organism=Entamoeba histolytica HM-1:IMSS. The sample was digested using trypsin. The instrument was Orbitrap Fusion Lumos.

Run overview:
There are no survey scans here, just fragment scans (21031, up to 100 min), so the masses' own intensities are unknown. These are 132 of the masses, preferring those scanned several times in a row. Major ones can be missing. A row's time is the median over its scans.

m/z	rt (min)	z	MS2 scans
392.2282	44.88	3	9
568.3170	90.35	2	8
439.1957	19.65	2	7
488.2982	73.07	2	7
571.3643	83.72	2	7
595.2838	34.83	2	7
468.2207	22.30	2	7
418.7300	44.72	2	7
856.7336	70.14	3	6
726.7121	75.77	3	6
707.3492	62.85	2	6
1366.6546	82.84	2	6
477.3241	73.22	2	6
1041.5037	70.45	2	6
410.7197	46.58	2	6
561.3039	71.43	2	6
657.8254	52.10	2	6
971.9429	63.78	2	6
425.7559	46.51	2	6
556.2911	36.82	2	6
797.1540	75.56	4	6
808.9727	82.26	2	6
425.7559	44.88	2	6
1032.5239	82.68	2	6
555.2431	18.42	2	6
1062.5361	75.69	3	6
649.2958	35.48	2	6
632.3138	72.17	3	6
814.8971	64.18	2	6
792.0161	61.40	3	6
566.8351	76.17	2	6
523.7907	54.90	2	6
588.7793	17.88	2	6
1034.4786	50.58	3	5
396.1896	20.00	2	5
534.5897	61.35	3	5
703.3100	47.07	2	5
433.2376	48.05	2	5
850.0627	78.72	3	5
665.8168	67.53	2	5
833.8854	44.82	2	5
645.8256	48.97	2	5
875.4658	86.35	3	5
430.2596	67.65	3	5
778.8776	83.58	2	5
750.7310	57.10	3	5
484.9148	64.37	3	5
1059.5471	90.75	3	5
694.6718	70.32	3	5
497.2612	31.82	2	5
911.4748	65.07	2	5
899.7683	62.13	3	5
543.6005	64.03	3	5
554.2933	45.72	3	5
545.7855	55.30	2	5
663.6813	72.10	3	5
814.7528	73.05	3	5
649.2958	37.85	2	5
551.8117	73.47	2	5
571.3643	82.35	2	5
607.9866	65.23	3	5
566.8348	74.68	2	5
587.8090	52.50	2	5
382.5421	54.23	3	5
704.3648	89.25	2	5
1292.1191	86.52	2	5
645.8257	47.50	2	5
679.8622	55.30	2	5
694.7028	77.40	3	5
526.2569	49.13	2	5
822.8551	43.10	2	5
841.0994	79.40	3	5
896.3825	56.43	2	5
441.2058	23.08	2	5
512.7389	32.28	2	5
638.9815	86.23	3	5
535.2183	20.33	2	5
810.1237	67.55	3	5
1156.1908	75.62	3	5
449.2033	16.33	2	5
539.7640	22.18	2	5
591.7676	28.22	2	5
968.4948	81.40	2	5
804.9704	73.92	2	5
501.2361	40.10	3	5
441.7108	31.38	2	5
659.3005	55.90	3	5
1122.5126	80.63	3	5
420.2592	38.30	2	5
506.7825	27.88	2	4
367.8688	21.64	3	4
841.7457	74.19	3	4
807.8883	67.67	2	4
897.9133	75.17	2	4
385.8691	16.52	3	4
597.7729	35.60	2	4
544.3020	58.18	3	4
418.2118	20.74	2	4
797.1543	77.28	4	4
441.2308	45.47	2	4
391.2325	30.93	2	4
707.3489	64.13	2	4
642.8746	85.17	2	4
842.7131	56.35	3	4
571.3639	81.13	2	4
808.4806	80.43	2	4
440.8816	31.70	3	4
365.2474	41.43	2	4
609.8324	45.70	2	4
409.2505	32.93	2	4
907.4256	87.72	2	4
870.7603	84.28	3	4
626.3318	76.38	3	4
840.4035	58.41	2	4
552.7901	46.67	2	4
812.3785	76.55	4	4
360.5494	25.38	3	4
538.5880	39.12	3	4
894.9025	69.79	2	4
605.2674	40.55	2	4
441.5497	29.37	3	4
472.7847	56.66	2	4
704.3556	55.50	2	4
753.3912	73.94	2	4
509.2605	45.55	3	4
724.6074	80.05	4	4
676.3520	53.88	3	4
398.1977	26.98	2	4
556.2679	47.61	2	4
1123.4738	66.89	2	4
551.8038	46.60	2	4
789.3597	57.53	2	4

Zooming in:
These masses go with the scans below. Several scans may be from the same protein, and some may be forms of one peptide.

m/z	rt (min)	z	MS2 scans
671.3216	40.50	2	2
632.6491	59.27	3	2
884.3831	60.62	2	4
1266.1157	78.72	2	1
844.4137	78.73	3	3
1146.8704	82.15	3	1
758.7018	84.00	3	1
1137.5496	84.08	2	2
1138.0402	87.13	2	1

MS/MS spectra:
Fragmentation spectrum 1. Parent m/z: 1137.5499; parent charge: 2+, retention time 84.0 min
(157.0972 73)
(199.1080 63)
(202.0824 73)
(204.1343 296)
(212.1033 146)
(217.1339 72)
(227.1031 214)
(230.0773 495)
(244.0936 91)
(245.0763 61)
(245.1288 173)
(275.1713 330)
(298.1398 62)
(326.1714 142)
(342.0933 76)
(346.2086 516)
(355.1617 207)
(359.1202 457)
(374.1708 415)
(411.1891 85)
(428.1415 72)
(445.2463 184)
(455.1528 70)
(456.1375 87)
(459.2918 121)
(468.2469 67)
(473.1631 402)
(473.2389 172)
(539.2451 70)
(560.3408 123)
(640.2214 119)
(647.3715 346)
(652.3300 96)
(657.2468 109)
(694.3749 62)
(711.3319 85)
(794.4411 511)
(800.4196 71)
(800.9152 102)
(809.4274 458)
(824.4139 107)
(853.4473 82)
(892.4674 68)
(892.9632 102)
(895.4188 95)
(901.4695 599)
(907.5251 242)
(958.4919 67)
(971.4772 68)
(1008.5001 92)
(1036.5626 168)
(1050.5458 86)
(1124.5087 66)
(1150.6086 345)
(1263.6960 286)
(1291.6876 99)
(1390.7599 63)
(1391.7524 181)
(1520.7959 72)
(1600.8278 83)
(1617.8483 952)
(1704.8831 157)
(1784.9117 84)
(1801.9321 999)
Fragment annotation:
204.1343,y2
275.1713,y3
346.2086,y4
459.2918,y5
560.3408,y6
647.3715,y7
794.4411,y8
907.5251,y9
1036.5626,y10
1150.6086,y11
1263.6960,y12
1391.7524,y13
1520.7959,y14
1617.8483,y15
809.4274,y15++
1704.8831,y16
1801.9321,y17
901.4695,y17++
958.4919,y18++
230.0773,b2
359.1202,b3
473.1631,b4
657.2468,b6
1600.8278,y15-NH3
800.4196,y15-H2O++
800.9152,y15-NH3++
1784.9117,y17-NH3
892.4674,y17-H2O++
892.9632,y17-NH3++
342.0933,b3-NH3
455.1528,b4-H2O
456.1375,b4-NH3
640.2214,b6-NH3
202.0824,a2
199.1080,int(PE-CO)
212.1033,int(NP)
227.1031,int(PE)
244.0936,int(EN)
245.0763,int(DE)
355.1617,int(PEQ)
411.1891,int(PSPE)
468.2469,int(PEQL)
539.2451,int(PSPEQ)
652.3300,int(PSPEQL)
711.3319,int(PEQLNE)
Best candidate: NDENPSPEQLNEIFSTIAAGK (confidence 0.99)
Source protein: Calponin homology domain protein, putative (EHI_199000, C4LWU6)
Probable second peptide in the scan: FPEVPEANVQILNEAEYLAK/2 at m/z 1137.59, with b2 245.1288, b3 374.1708, b4 473.2389, y6 694.3749, y9 1050.5458, y11 1291.6876, y12 1390.7599

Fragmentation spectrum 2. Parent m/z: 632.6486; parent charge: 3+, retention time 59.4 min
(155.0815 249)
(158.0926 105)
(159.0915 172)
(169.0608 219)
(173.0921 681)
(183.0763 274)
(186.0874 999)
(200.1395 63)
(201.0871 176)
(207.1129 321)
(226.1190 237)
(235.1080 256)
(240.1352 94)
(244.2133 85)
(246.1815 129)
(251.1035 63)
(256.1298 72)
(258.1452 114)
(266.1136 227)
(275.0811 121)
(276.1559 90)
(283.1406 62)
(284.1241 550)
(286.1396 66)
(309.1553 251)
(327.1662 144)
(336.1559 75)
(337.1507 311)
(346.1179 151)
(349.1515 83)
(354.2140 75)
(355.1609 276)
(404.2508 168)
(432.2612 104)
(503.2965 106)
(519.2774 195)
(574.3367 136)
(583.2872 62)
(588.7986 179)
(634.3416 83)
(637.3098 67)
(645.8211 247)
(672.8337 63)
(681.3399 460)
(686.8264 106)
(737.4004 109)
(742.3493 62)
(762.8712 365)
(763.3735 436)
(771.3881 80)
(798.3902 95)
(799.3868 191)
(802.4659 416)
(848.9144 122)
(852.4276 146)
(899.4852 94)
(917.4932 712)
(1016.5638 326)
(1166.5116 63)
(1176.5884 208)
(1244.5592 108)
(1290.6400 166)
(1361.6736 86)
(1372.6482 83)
Fragment annotation:
246.1815,y2
432.2612,y3
503.2965,y4
574.3367,y5
737.4004,y6
852.4276,y7
1244.5592,y11
1372.6482,y12
686.8264,y12++
799.3868,y14++
186.0874,b2
742.3493,y13-NH3++
169.0608,b2-NH3
158.0926,a2
354.2140,int(PQK)
583.2872,int(PQKGDG)
159.0915,W immonium
Best candidate: ANLPQKGDGYDYAAWVK (confidence 0.99)
Source protein: Calponin homology domain protein, putative (EHI_199000, C4LWU6)

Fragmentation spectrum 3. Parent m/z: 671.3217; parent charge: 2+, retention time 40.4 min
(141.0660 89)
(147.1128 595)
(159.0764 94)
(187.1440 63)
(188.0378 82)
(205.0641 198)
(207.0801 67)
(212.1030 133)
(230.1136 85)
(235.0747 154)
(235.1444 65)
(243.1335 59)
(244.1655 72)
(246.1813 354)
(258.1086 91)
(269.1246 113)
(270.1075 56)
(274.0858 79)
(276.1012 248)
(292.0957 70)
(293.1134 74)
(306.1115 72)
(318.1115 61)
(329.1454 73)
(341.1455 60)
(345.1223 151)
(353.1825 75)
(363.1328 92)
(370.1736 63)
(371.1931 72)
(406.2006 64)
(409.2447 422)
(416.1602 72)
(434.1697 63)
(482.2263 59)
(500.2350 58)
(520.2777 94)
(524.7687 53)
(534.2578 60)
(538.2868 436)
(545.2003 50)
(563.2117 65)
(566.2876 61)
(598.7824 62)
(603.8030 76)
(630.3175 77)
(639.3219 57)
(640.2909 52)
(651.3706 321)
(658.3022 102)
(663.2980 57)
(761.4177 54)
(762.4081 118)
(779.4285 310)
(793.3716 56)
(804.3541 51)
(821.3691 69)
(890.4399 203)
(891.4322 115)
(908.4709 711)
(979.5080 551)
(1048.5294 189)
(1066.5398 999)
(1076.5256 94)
Fragment annotation:
147.1128,y1
246.1813,y2
409.2447,y3
538.2868,y4
651.3706,y5
779.4285,y6
908.4709,y7
979.5080,y8
1066.5398,y9
276.1012,b3
363.1328,b4
434.1697,b5
563.2117,b6
804.3541,b8
520.2777,y4-H2O
761.4177,y6-H2O
762.4081,y6-NH3
1048.5294,y9-H2O
524.7687,y9-H2O++
598.7824,y10-NH3++
212.1030,b3-CH4SO
345.1223,b4-H2O
370.1736,b5-CH4SO
416.1602,b5-H2O
545.2003,b6-H2O
639.3219,p-CH4SO++
141.0660,int(SA-H2O)
159.0764,int(SA)
205.0641,int(GM[+15.9949])
207.0801,int(M[+15.9949]S-CO)
230.1136,int(EQ-CO)
235.0747,int(M[+15.9949]S)
243.1335,int(IE)
258.1086,int(EQ)
274.0858,int(GM[+15.9949]S-H2O)
292.0957,int(GM[+15.9949]S)
293.1134,int(EY)
306.1115,int(M[+15.9949]SA)
329.1454,int(AEQ)
353.1825,int(EQI-H2O)
371.1931,int(EQI)
500.2350,int(EQIE)
534.2578,int(QIEY)
Best candidate: AGM[+15.9949]SAEQIEYVK (confidence 0.99)
Source protein: Calponin homology domain protein, putative (EHI_199000, C4LWU6)

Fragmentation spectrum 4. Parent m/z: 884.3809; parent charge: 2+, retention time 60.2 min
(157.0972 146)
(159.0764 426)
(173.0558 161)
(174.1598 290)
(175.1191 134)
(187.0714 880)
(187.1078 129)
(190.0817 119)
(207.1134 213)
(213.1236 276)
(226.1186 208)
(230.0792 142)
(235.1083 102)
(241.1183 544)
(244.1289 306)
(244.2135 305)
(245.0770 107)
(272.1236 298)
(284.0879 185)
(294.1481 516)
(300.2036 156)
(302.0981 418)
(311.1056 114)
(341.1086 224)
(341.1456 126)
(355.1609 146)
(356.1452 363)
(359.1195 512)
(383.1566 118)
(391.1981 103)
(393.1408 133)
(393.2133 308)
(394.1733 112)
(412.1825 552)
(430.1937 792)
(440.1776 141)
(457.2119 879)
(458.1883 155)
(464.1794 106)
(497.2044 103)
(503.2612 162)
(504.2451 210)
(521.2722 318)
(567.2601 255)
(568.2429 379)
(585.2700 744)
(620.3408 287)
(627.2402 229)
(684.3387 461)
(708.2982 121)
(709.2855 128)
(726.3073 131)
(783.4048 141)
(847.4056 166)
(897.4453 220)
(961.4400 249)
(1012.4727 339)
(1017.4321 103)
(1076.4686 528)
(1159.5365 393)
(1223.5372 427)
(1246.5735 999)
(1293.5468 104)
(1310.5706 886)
Fragment annotation:
294.1481,y2
457.2119,y3
585.2700,y4
684.3387,y5
847.4056,y6
961.4400,y7
1076.4686,y8
1223.5372,y9
1310.5706,y10
187.0714,b2
302.0981,b3
359.1195,b4
458.1883,b5
393.2133,y3-CH4SO
521.2722,y4-CH4SO
567.2601,y4-H2O
568.2429,y4-NH3
620.3408,y5-CH4SO
783.4048,y6-CH4SO
897.4453,y7-CH4SO
1012.4727,y8-CH4SO
1159.5365,y9-CH4SO
1246.5735,y10-CH4SO
284.0879,b3-H2O
341.1086,b4-H2O
440.1776,b5-H2O
1293.5468,b12-H2O
159.0764,a2
430.1937,a5
157.0972,int(GV)
173.0558,int(N[+0.9840]G)
187.1078,int(VS)
207.1134,int(SF-CO)
226.1186,int(GVS-H2O)
230.0792,int(DN)
235.1083,int(SF)
244.1289,int(GVS)
245.0770,int(EN[+0.9840])
272.1236,int(N[+0.9840]GV)
311.1056,int(YM[+15.9949])
391.1981,int(YVQ)
393.1408,int(DNY)
464.1794,int(SFDN)
Best candidate: GEN[+0.9840]GVSFDNYVQYM[+15.9949]K (confidence 0.99)
Source protein: Calponin homology domain protein, putative (EHI_199000, C4LWU6)

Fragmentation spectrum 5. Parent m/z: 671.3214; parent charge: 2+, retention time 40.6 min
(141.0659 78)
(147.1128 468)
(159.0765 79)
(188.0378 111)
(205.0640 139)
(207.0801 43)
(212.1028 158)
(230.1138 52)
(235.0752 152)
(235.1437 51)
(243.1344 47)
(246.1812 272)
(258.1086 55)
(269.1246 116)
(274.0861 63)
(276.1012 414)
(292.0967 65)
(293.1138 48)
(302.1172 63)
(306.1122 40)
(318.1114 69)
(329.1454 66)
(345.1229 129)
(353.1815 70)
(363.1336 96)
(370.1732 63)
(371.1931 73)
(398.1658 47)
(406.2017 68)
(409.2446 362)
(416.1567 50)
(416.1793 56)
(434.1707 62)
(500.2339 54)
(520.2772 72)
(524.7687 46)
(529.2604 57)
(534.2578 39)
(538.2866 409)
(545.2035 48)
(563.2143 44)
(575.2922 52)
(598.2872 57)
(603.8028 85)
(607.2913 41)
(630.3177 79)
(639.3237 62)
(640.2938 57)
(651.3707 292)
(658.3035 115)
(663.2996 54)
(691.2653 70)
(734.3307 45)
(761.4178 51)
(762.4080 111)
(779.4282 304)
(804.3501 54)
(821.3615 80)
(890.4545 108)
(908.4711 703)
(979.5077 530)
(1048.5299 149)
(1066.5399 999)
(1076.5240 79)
The same precursor as scan 3 and at about the same time. The peaks in common include that scan's y2, y3, y4, y5, y6, y7, y8 and y9.
Fragment annotation:
147.1128,y1
246.1812,y2
409.2446,y3
538.2866,y4
651.3707,y5
779.4282,y6
908.4711,y7
979.5077,y8
1066.5399,y9
607.2913,y10++
276.1012,b3
363.1336,b4
434.1707,b5
563.2143,b6
691.2653,b7
804.3501,b8
520.2772,y4-H2O
761.4178,y6-H2O
762.4080,y6-NH3
890.4545,y7-H2O
1048.5299,y9-H2O
524.7687,y9-H2O++
575.2922,y10-CH4SO++
598.2872,y10-H2O++
212.1028,b3-CH4SO
345.1229,b4-H2O
370.1732,b5-CH4SO
416.1567,b5-H2O
545.2035,b6-H2O
639.3237,p-CH4SO++
141.0659,int(SA-H2O)
159.0765,int(SA)
205.0640,int(GM[+15.9949])
207.0801,int(M[+15.9949]S-CO)
230.1138,int(EQ-CO)
235.0752,int(M[+15.9949]S)
243.1344,int(IE)
258.1086,int(EQ)
274.0861,int(GM[+15.9949]S-H2O)
292.0967,int(GM[+15.9949]S)
293.1138,int(EY)
306.1122,int(M[+15.9949]SA)
329.1454,int(AEQ)
353.1815,int(EQI-H2O)
371.1931,int(EQI)
416.1793,int(SAEQ)
500.2339,int(EQIE)
534.2578,int(QIEY)
Best candidate: AGM[+15.9949]SAEQIEYVK (confidence 0.99)
Source protein: Calponin homology domain protein, putative (EHI_199000, C4LWU6)

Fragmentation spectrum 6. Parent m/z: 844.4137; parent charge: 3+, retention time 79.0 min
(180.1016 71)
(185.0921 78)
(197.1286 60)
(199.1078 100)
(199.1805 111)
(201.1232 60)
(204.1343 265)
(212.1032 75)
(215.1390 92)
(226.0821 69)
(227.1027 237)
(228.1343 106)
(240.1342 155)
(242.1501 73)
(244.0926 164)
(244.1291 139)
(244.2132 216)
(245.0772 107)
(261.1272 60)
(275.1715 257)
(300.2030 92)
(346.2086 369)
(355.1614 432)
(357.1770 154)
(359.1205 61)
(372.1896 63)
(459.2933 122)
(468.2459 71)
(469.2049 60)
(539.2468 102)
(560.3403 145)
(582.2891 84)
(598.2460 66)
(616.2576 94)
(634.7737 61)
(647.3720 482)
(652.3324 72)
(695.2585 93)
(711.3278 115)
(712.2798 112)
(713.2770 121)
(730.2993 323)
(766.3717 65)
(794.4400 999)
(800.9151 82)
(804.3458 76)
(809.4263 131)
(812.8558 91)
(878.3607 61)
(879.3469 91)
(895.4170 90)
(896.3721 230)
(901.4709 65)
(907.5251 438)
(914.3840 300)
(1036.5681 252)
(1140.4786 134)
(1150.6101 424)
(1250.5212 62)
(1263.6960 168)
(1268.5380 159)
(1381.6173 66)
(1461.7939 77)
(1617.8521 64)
Compared with scan 1, the neutral mass is about 257.13 Da heavier. Shared peaks include that scan's y8, y9, y10, y11, y12, y15, y15++ and y17++. Shifted by that mass: that scan's b3 to 616.2576 (b5 here), b4 to 730.2993 (b6 here), b6 to 914.3840 (b8 here).
Fragment annotation:
204.1343,y2
275.1715,y3
346.2086,y4
459.2933,y5
560.3403,y6
647.3720,y7
794.4400,y8
907.5251,y9
1036.5681,y10
1150.6101,y11
1263.6960,y12
1617.8521,y15
809.4263,y15++
901.4709,y17++
372.1896,b3
616.2576,b5
730.2993,b6
914.3840,b8
1140.4786,b10
1268.5380,b11
634.7737,b11++
1381.6173,b12
812.8558,b14++
800.9151,y15-NH3++
240.1342,b2-H2O
355.1614,b3-NH3
469.2049,b4-H2O
598.2460,b5-H2O
713.2770,b6-NH3
896.3721,b8-H2O
1250.5212,b11-H2O
804.3458,b14-NH3++
185.0921,int(PS)
197.1286,int(TI-H2O)
199.1078,int(PE-CO)
212.1032,int(NP)
215.1390,int(TI)
226.0821,int(EN-H2O)
227.1027,int(PE)
228.1343,int(LN)
242.1501,int(QL)
244.0926,int(EN)
245.0772,int(DE)
357.1770,int(LNE)
359.1205,int(NDE)
468.2459,int(PEQL)
539.2468,int(PSPEQ)
582.2891,int(PEQLN)
652.3324,int(PSPEQL)
711.3278,int(PEQLNE)
Best candidate: EKNDENPSPEQLNEIFSTIAAGK (confidence 0.99)
Source protein: Calponin homology domain protein, putative (EHI_199000, C4LWU6)

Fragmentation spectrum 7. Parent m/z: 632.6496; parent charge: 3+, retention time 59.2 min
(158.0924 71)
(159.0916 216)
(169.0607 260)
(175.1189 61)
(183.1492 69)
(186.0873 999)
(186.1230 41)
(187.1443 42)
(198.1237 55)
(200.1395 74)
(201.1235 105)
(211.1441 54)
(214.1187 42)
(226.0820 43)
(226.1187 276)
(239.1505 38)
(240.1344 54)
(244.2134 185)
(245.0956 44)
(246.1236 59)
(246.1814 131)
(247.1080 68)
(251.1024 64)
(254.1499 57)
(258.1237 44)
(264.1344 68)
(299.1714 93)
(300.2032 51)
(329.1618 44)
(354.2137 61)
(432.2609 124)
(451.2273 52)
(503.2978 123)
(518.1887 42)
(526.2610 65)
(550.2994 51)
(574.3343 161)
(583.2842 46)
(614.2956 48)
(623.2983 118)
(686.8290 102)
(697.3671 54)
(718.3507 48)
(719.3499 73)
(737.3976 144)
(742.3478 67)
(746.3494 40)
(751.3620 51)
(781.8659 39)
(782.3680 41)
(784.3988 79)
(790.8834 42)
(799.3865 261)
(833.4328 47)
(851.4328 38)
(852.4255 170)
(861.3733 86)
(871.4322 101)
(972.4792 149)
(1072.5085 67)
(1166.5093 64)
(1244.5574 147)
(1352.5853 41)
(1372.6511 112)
Same precursor as scan 2 and at about the same time. Shared peaks include that scan's y4, y5, y6, y7, y11, y12, y12++ and y14++.
Fragment annotation:
246.1814,y2
432.2609,y3
503.2978,y4
574.3343,y5
737.3976,y6
852.4255,y7
1072.5085,y9
1244.5574,y11
1372.6511,y12
686.8290,y12++
799.3865,y14++
186.0873,b2
299.1714,b3
742.3478,y13-NH3++
169.0607,b2-NH3
158.0924,a2
183.1492,int(LP-CO)
186.1230,int(KG)
198.1237,int(PQ-CO)
211.1441,int(LP)
226.1187,int(PQ)
258.1237,int(AW)
329.1618,int(AAW)
354.2137,int(PQK)
526.2610,int(PQKGD)
583.2842,int(PQKGDG)
159.0916,W immonium
Best candidate: ANLPQKGDGYDYAAWVK (confidence 0.99)
Source protein: Calponin homology domain protein, putative (EHI_199000, C4LWU6)

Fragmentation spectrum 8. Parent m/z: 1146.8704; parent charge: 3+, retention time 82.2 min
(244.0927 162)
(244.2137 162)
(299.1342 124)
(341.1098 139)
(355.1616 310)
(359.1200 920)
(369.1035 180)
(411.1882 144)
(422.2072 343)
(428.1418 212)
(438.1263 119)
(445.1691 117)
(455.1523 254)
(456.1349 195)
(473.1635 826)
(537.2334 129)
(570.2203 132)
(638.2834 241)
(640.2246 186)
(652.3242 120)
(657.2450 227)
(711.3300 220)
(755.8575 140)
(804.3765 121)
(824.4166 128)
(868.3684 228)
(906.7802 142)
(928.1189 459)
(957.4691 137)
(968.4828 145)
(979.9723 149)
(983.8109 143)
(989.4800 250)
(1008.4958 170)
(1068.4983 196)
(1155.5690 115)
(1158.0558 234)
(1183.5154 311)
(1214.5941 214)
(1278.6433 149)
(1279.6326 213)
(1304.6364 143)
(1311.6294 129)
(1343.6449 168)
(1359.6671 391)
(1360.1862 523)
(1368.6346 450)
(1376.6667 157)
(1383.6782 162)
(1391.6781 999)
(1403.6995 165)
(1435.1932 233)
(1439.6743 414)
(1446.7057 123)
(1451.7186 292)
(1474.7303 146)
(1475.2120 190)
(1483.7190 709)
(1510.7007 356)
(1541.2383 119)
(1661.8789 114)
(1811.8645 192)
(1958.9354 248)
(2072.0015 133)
Against scan 1, this peptide measures about 1164.50 Da heavier. The peaks in common include scan 1's b3, b4 and b6. Moved by the same mass: that scan's y2 to 1368.6346 (y12 here), y3 to 1439.6743 (y13 here), y4 to 1510.7007 (y14 here), y7 to 1811.8645 (y17 here), y8 to 1958.9354 (y18 here).
Fragment annotation:
422.2072,y3
537.2334,y4
638.2834,y5
868.3684,y7
1068.4983,y9
1183.5154,y10
1368.6346,y12
1439.6743,y13
1510.7007,y14
755.8575,y14++
1811.8645,y17
1958.9354,y18
979.9723,y18++
2072.0015,y19
1158.0558,y21++
1214.5941,y22++
1278.6433,y23++
1391.6781,y25++
1435.1932,y26++
1483.7190,y27++
359.1200,b3
473.1635,b4
570.2203,b5
657.2450,b6
804.3765,y7-CH4SO
1304.6364,y12-CH4SO
711.3300,y13-H2O++
1446.7057,y14-CH4SO
1451.7186,y27-CH4SO++
1474.7303,y27-H2O++
1475.2120,y27-NH3++
341.1098,b3-H2O
455.1523,b4-H2O
456.1349,b4-NH3
640.2246,b6-NH3
445.1691,a4
244.0927,int(EN)
299.1342,int(NPS)
355.1616,int(PEQ)
411.1882,int(PSPE)
Best candidate: NDENPSPEQLNEIFSTIAAGKDSITETDM[+15.9949]QK (confidence 0.99)
Source protein: Calponin homology domain protein, putative (EHI_199000, C4LWU6)

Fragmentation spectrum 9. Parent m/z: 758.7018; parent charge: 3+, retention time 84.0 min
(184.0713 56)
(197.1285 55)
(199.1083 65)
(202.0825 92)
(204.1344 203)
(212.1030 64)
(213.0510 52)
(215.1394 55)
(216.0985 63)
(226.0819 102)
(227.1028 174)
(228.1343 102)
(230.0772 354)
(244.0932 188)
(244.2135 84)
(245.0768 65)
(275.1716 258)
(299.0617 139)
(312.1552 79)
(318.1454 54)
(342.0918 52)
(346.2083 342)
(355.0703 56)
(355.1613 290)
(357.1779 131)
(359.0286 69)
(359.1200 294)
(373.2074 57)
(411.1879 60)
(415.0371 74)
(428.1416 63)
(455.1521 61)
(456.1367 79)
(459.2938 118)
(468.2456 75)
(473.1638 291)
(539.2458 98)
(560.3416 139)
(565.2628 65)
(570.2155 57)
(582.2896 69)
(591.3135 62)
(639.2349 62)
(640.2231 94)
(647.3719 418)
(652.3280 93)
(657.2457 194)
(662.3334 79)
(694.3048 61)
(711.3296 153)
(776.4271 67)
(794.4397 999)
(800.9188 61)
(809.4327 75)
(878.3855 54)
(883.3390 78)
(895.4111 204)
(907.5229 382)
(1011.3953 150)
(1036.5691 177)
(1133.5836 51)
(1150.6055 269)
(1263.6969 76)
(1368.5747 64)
Same neutral mass as scan 1, at another charge and at about the same time. The peaks in common include scan 1's y6, y7, y8, y9, y10, y11, y12 and y15++.
Fragment annotation:
204.1344,y2
275.1716,y3
346.2083,y4
459.2938,y5
560.3416,y6
647.3719,y7
794.4397,y8
907.5229,y9
1036.5691,y10
1150.6055,y11
1263.6969,y12
809.4327,y15++
230.0772,b2
359.1200,b3
473.1638,b4
570.2155,b5
657.2457,b6
883.3390,b8
1011.3953,b9
776.4271,y8-H2O
1133.5836,y11-NH3
800.9188,y15-NH3++
213.0510,b2-NH3
342.0918,b3-NH3
455.1521,b4-H2O
456.1367,b4-NH3
639.2349,b6-H2O
640.2231,b6-NH3
202.0825,a2
197.1285,int(TI-H2O)
199.1083,int(PE-CO)
212.1030,int(NP)
215.1394,int(TI)
216.0985,int(EN-CO)
226.0819,int(EN-H2O)
227.1028,int(PE)
228.1343,int(LN)
244.0932,int(EN)
245.0768,int(DE)
355.1613,int(PEQ)
357.1779,int(LNE)
373.2074,int(STIA)
411.1879,int(PSPE)
468.2456,int(PEQL)
539.2458,int(PSPEQ)
582.2896,int(PEQLN)
652.3280,int(PSPEQL)
711.3296,int(PEQLNE)
Best candidate: NDENPSPEQLNEIFSTIAAGK (confidence 0.99)
Source protein: Calponin homology domain protein, putative (EHI_199000, C4LWU6)

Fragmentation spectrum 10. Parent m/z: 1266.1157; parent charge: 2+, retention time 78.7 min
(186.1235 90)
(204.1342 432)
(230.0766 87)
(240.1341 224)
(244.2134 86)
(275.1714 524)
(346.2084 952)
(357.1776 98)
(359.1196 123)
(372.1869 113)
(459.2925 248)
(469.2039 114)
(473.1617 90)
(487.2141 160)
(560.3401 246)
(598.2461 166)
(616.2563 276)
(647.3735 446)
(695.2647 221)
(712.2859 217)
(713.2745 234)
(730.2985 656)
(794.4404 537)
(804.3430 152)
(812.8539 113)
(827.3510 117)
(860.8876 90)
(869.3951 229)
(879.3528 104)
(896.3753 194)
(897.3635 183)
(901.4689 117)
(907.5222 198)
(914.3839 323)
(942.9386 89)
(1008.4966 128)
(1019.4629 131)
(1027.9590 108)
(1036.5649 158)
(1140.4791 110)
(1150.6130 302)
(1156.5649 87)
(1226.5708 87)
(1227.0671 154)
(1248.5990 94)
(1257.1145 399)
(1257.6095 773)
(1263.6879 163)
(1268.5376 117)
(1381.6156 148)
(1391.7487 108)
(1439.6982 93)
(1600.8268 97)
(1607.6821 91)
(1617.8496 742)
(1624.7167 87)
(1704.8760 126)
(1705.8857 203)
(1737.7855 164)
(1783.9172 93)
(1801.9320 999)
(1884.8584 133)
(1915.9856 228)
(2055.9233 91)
The same neutral mass as scan 6, in a different charge state and at about the same time. The peaks in common include scan 6's y7, y8, y9, y10, y11, y12, y15 and y17++.
Fragment annotation:
204.1342,y2
275.1714,y3
346.2084,y4
459.2925,y5
560.3401,y6
647.3735,y7
794.4404,y8
907.5222,y9
1036.5649,y10
1150.6130,y11
1263.6879,y12
1391.7487,y13
1617.8496,y15
1704.8760,y16
1801.9320,y17
901.4689,y17++
1915.9856,y18
372.1869,b3
487.2141,b4
616.2563,b5
730.2985,b6
827.3510,b7
914.3839,b8
1140.4791,b10
1268.5376,b11
1381.6156,b12
1624.7167,b14
812.8539,b14++
1737.7855,b15
869.3951,b15++
1884.8584,b16
942.9386,b16++
186.1235,y2-H2O
1600.8268,y15-NH3
1783.9172,y17-H2O
240.1341,b2-H2O
469.2039,b4-H2O
598.2461,b5-H2O
712.2859,b6-H2O
713.2745,b6-NH3
896.3753,b8-H2O
897.3635,b8-NH3
1607.6821,b14-NH3
804.3430,b14-NH3++
860.8876,b15-NH3++
2055.9233,b18-NH3
1027.9590,b18-H2O++
1257.1145,p-H2O++
1257.6095,p-NH3++
230.0766,int(ND)
357.1776,int(LNE)
359.1196,int(NDE)
473.1617,int(NDEN)
1705.8857,y16 iso1
Best candidate: EKNDENPSPEQLNEIFSTIAAGK (confidence 0.99)
Source protein: Calponin homology domain protein, putative (EHI_199000, C4LWU6)

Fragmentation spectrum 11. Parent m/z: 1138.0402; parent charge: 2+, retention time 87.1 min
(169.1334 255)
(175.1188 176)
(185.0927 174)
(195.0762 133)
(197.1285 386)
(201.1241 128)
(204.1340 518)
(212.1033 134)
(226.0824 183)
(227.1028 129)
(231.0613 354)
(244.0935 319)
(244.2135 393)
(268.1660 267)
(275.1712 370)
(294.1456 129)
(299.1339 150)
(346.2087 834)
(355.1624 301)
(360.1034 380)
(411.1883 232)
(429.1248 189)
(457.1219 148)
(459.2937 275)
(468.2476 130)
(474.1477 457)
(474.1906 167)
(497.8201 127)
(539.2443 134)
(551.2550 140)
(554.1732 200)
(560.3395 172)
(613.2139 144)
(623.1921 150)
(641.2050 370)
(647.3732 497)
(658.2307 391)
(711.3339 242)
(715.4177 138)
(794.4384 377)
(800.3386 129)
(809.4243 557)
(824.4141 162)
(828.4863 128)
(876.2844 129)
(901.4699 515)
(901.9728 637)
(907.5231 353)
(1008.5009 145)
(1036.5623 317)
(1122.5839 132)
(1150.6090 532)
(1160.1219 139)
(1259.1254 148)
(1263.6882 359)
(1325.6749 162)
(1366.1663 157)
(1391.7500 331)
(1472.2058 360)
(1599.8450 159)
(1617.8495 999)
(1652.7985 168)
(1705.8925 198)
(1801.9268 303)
Against scan 1, the neutral mass is about 0.98 Da heavier. The peaks in common include that scan's y10, y11, y12, y13, y15, y15++, y17 and y17++. Shifted by that mass: scan 1's b2 to 231.0613, b3 to 360.1034, b4 to 474.1477, b6 to 658.2307.
Fragment annotation:
204.1340,y2
275.1712,y3
346.2087,y4
459.2937,y5
560.3395,y6
647.3732,y7
794.4384,y8
907.5231,y9
1036.5623,y10
1150.6090,y11
1263.6882,y12
1391.7500,y13
1617.8495,y15
809.4243,y15++
1801.9268,y17
901.4699,y17++
231.0613,b2
360.1034,b3
474.1477,b4
658.2307,b6
1599.8450,y15-H2O
457.1219,b4-NH3
554.1732,b5-NH3
641.2050,b6-NH3
185.0927,int(PS)
212.1033,int(NP)
226.0824,int(EN-H2O)
227.1028,int(PE)
244.0935,int(EN)
299.1339,int(NPS)
355.1624,int(PEQ)
411.1883,int(PSPE)
468.2476,int(PEQL)
539.2443,int(PSPEQ)
711.3339,int(PEQLNE)
901.9728,y17++ iso1
Best candidate: N[+0.9840]DENPSPEQLNEIFSTIAAGK (confidence 0.90)
Source protein: Calponin homology domain protein, putative (EHI_199000, C4LWU6)

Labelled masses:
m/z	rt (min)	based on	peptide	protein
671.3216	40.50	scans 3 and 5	AGM[+15.9949]SAEQIEYVK	Calponin homology domain protein, putative (C4LWU6)
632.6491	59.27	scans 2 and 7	ANLPQKGDGYDYAAWVK	Calponin homology domain protein, putative (C4LWU6)
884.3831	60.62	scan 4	GEN[+0.9840]GVSFDNYVQYM[+15.9949]K	Calponin homology domain protein, putative (C4LWU6)
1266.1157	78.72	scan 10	EKNDENPSPEQLNEIFSTIAAGK	Calponin homology domain protein, putative (C4LWU6)
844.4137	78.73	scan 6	EKNDENPSPEQLNEIFSTIAAGK	Calponin homology domain protein, putative (C4LWU6)
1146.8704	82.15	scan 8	NDENPSPEQLNEIFSTIAAGKDSITETDM[+15.9949]QK	Calponin homology domain protein, putative (C4LWU6)
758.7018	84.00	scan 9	NDENPSPEQLNEIFSTIAAGK	Calponin homology domain protein, putative (C4LWU6)
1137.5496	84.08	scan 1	NDENPSPEQLNEIFSTIAAGK	Calponin homology domain protein, putative (C4LWU6)
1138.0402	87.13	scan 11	N[+0.9840]DENPSPEQLNEIFSTIAAGK	Calponin homology domain protein, putative (C4LWU6)

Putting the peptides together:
- Scans 1, 2, 3, 4, 5, 6, 7, 8, 9, 10 and 11: 6 peptides of Calponin homology domain protein, putative (EHI_199000, C4LWU6). These scans cover residues 541-617 of its 619 residues.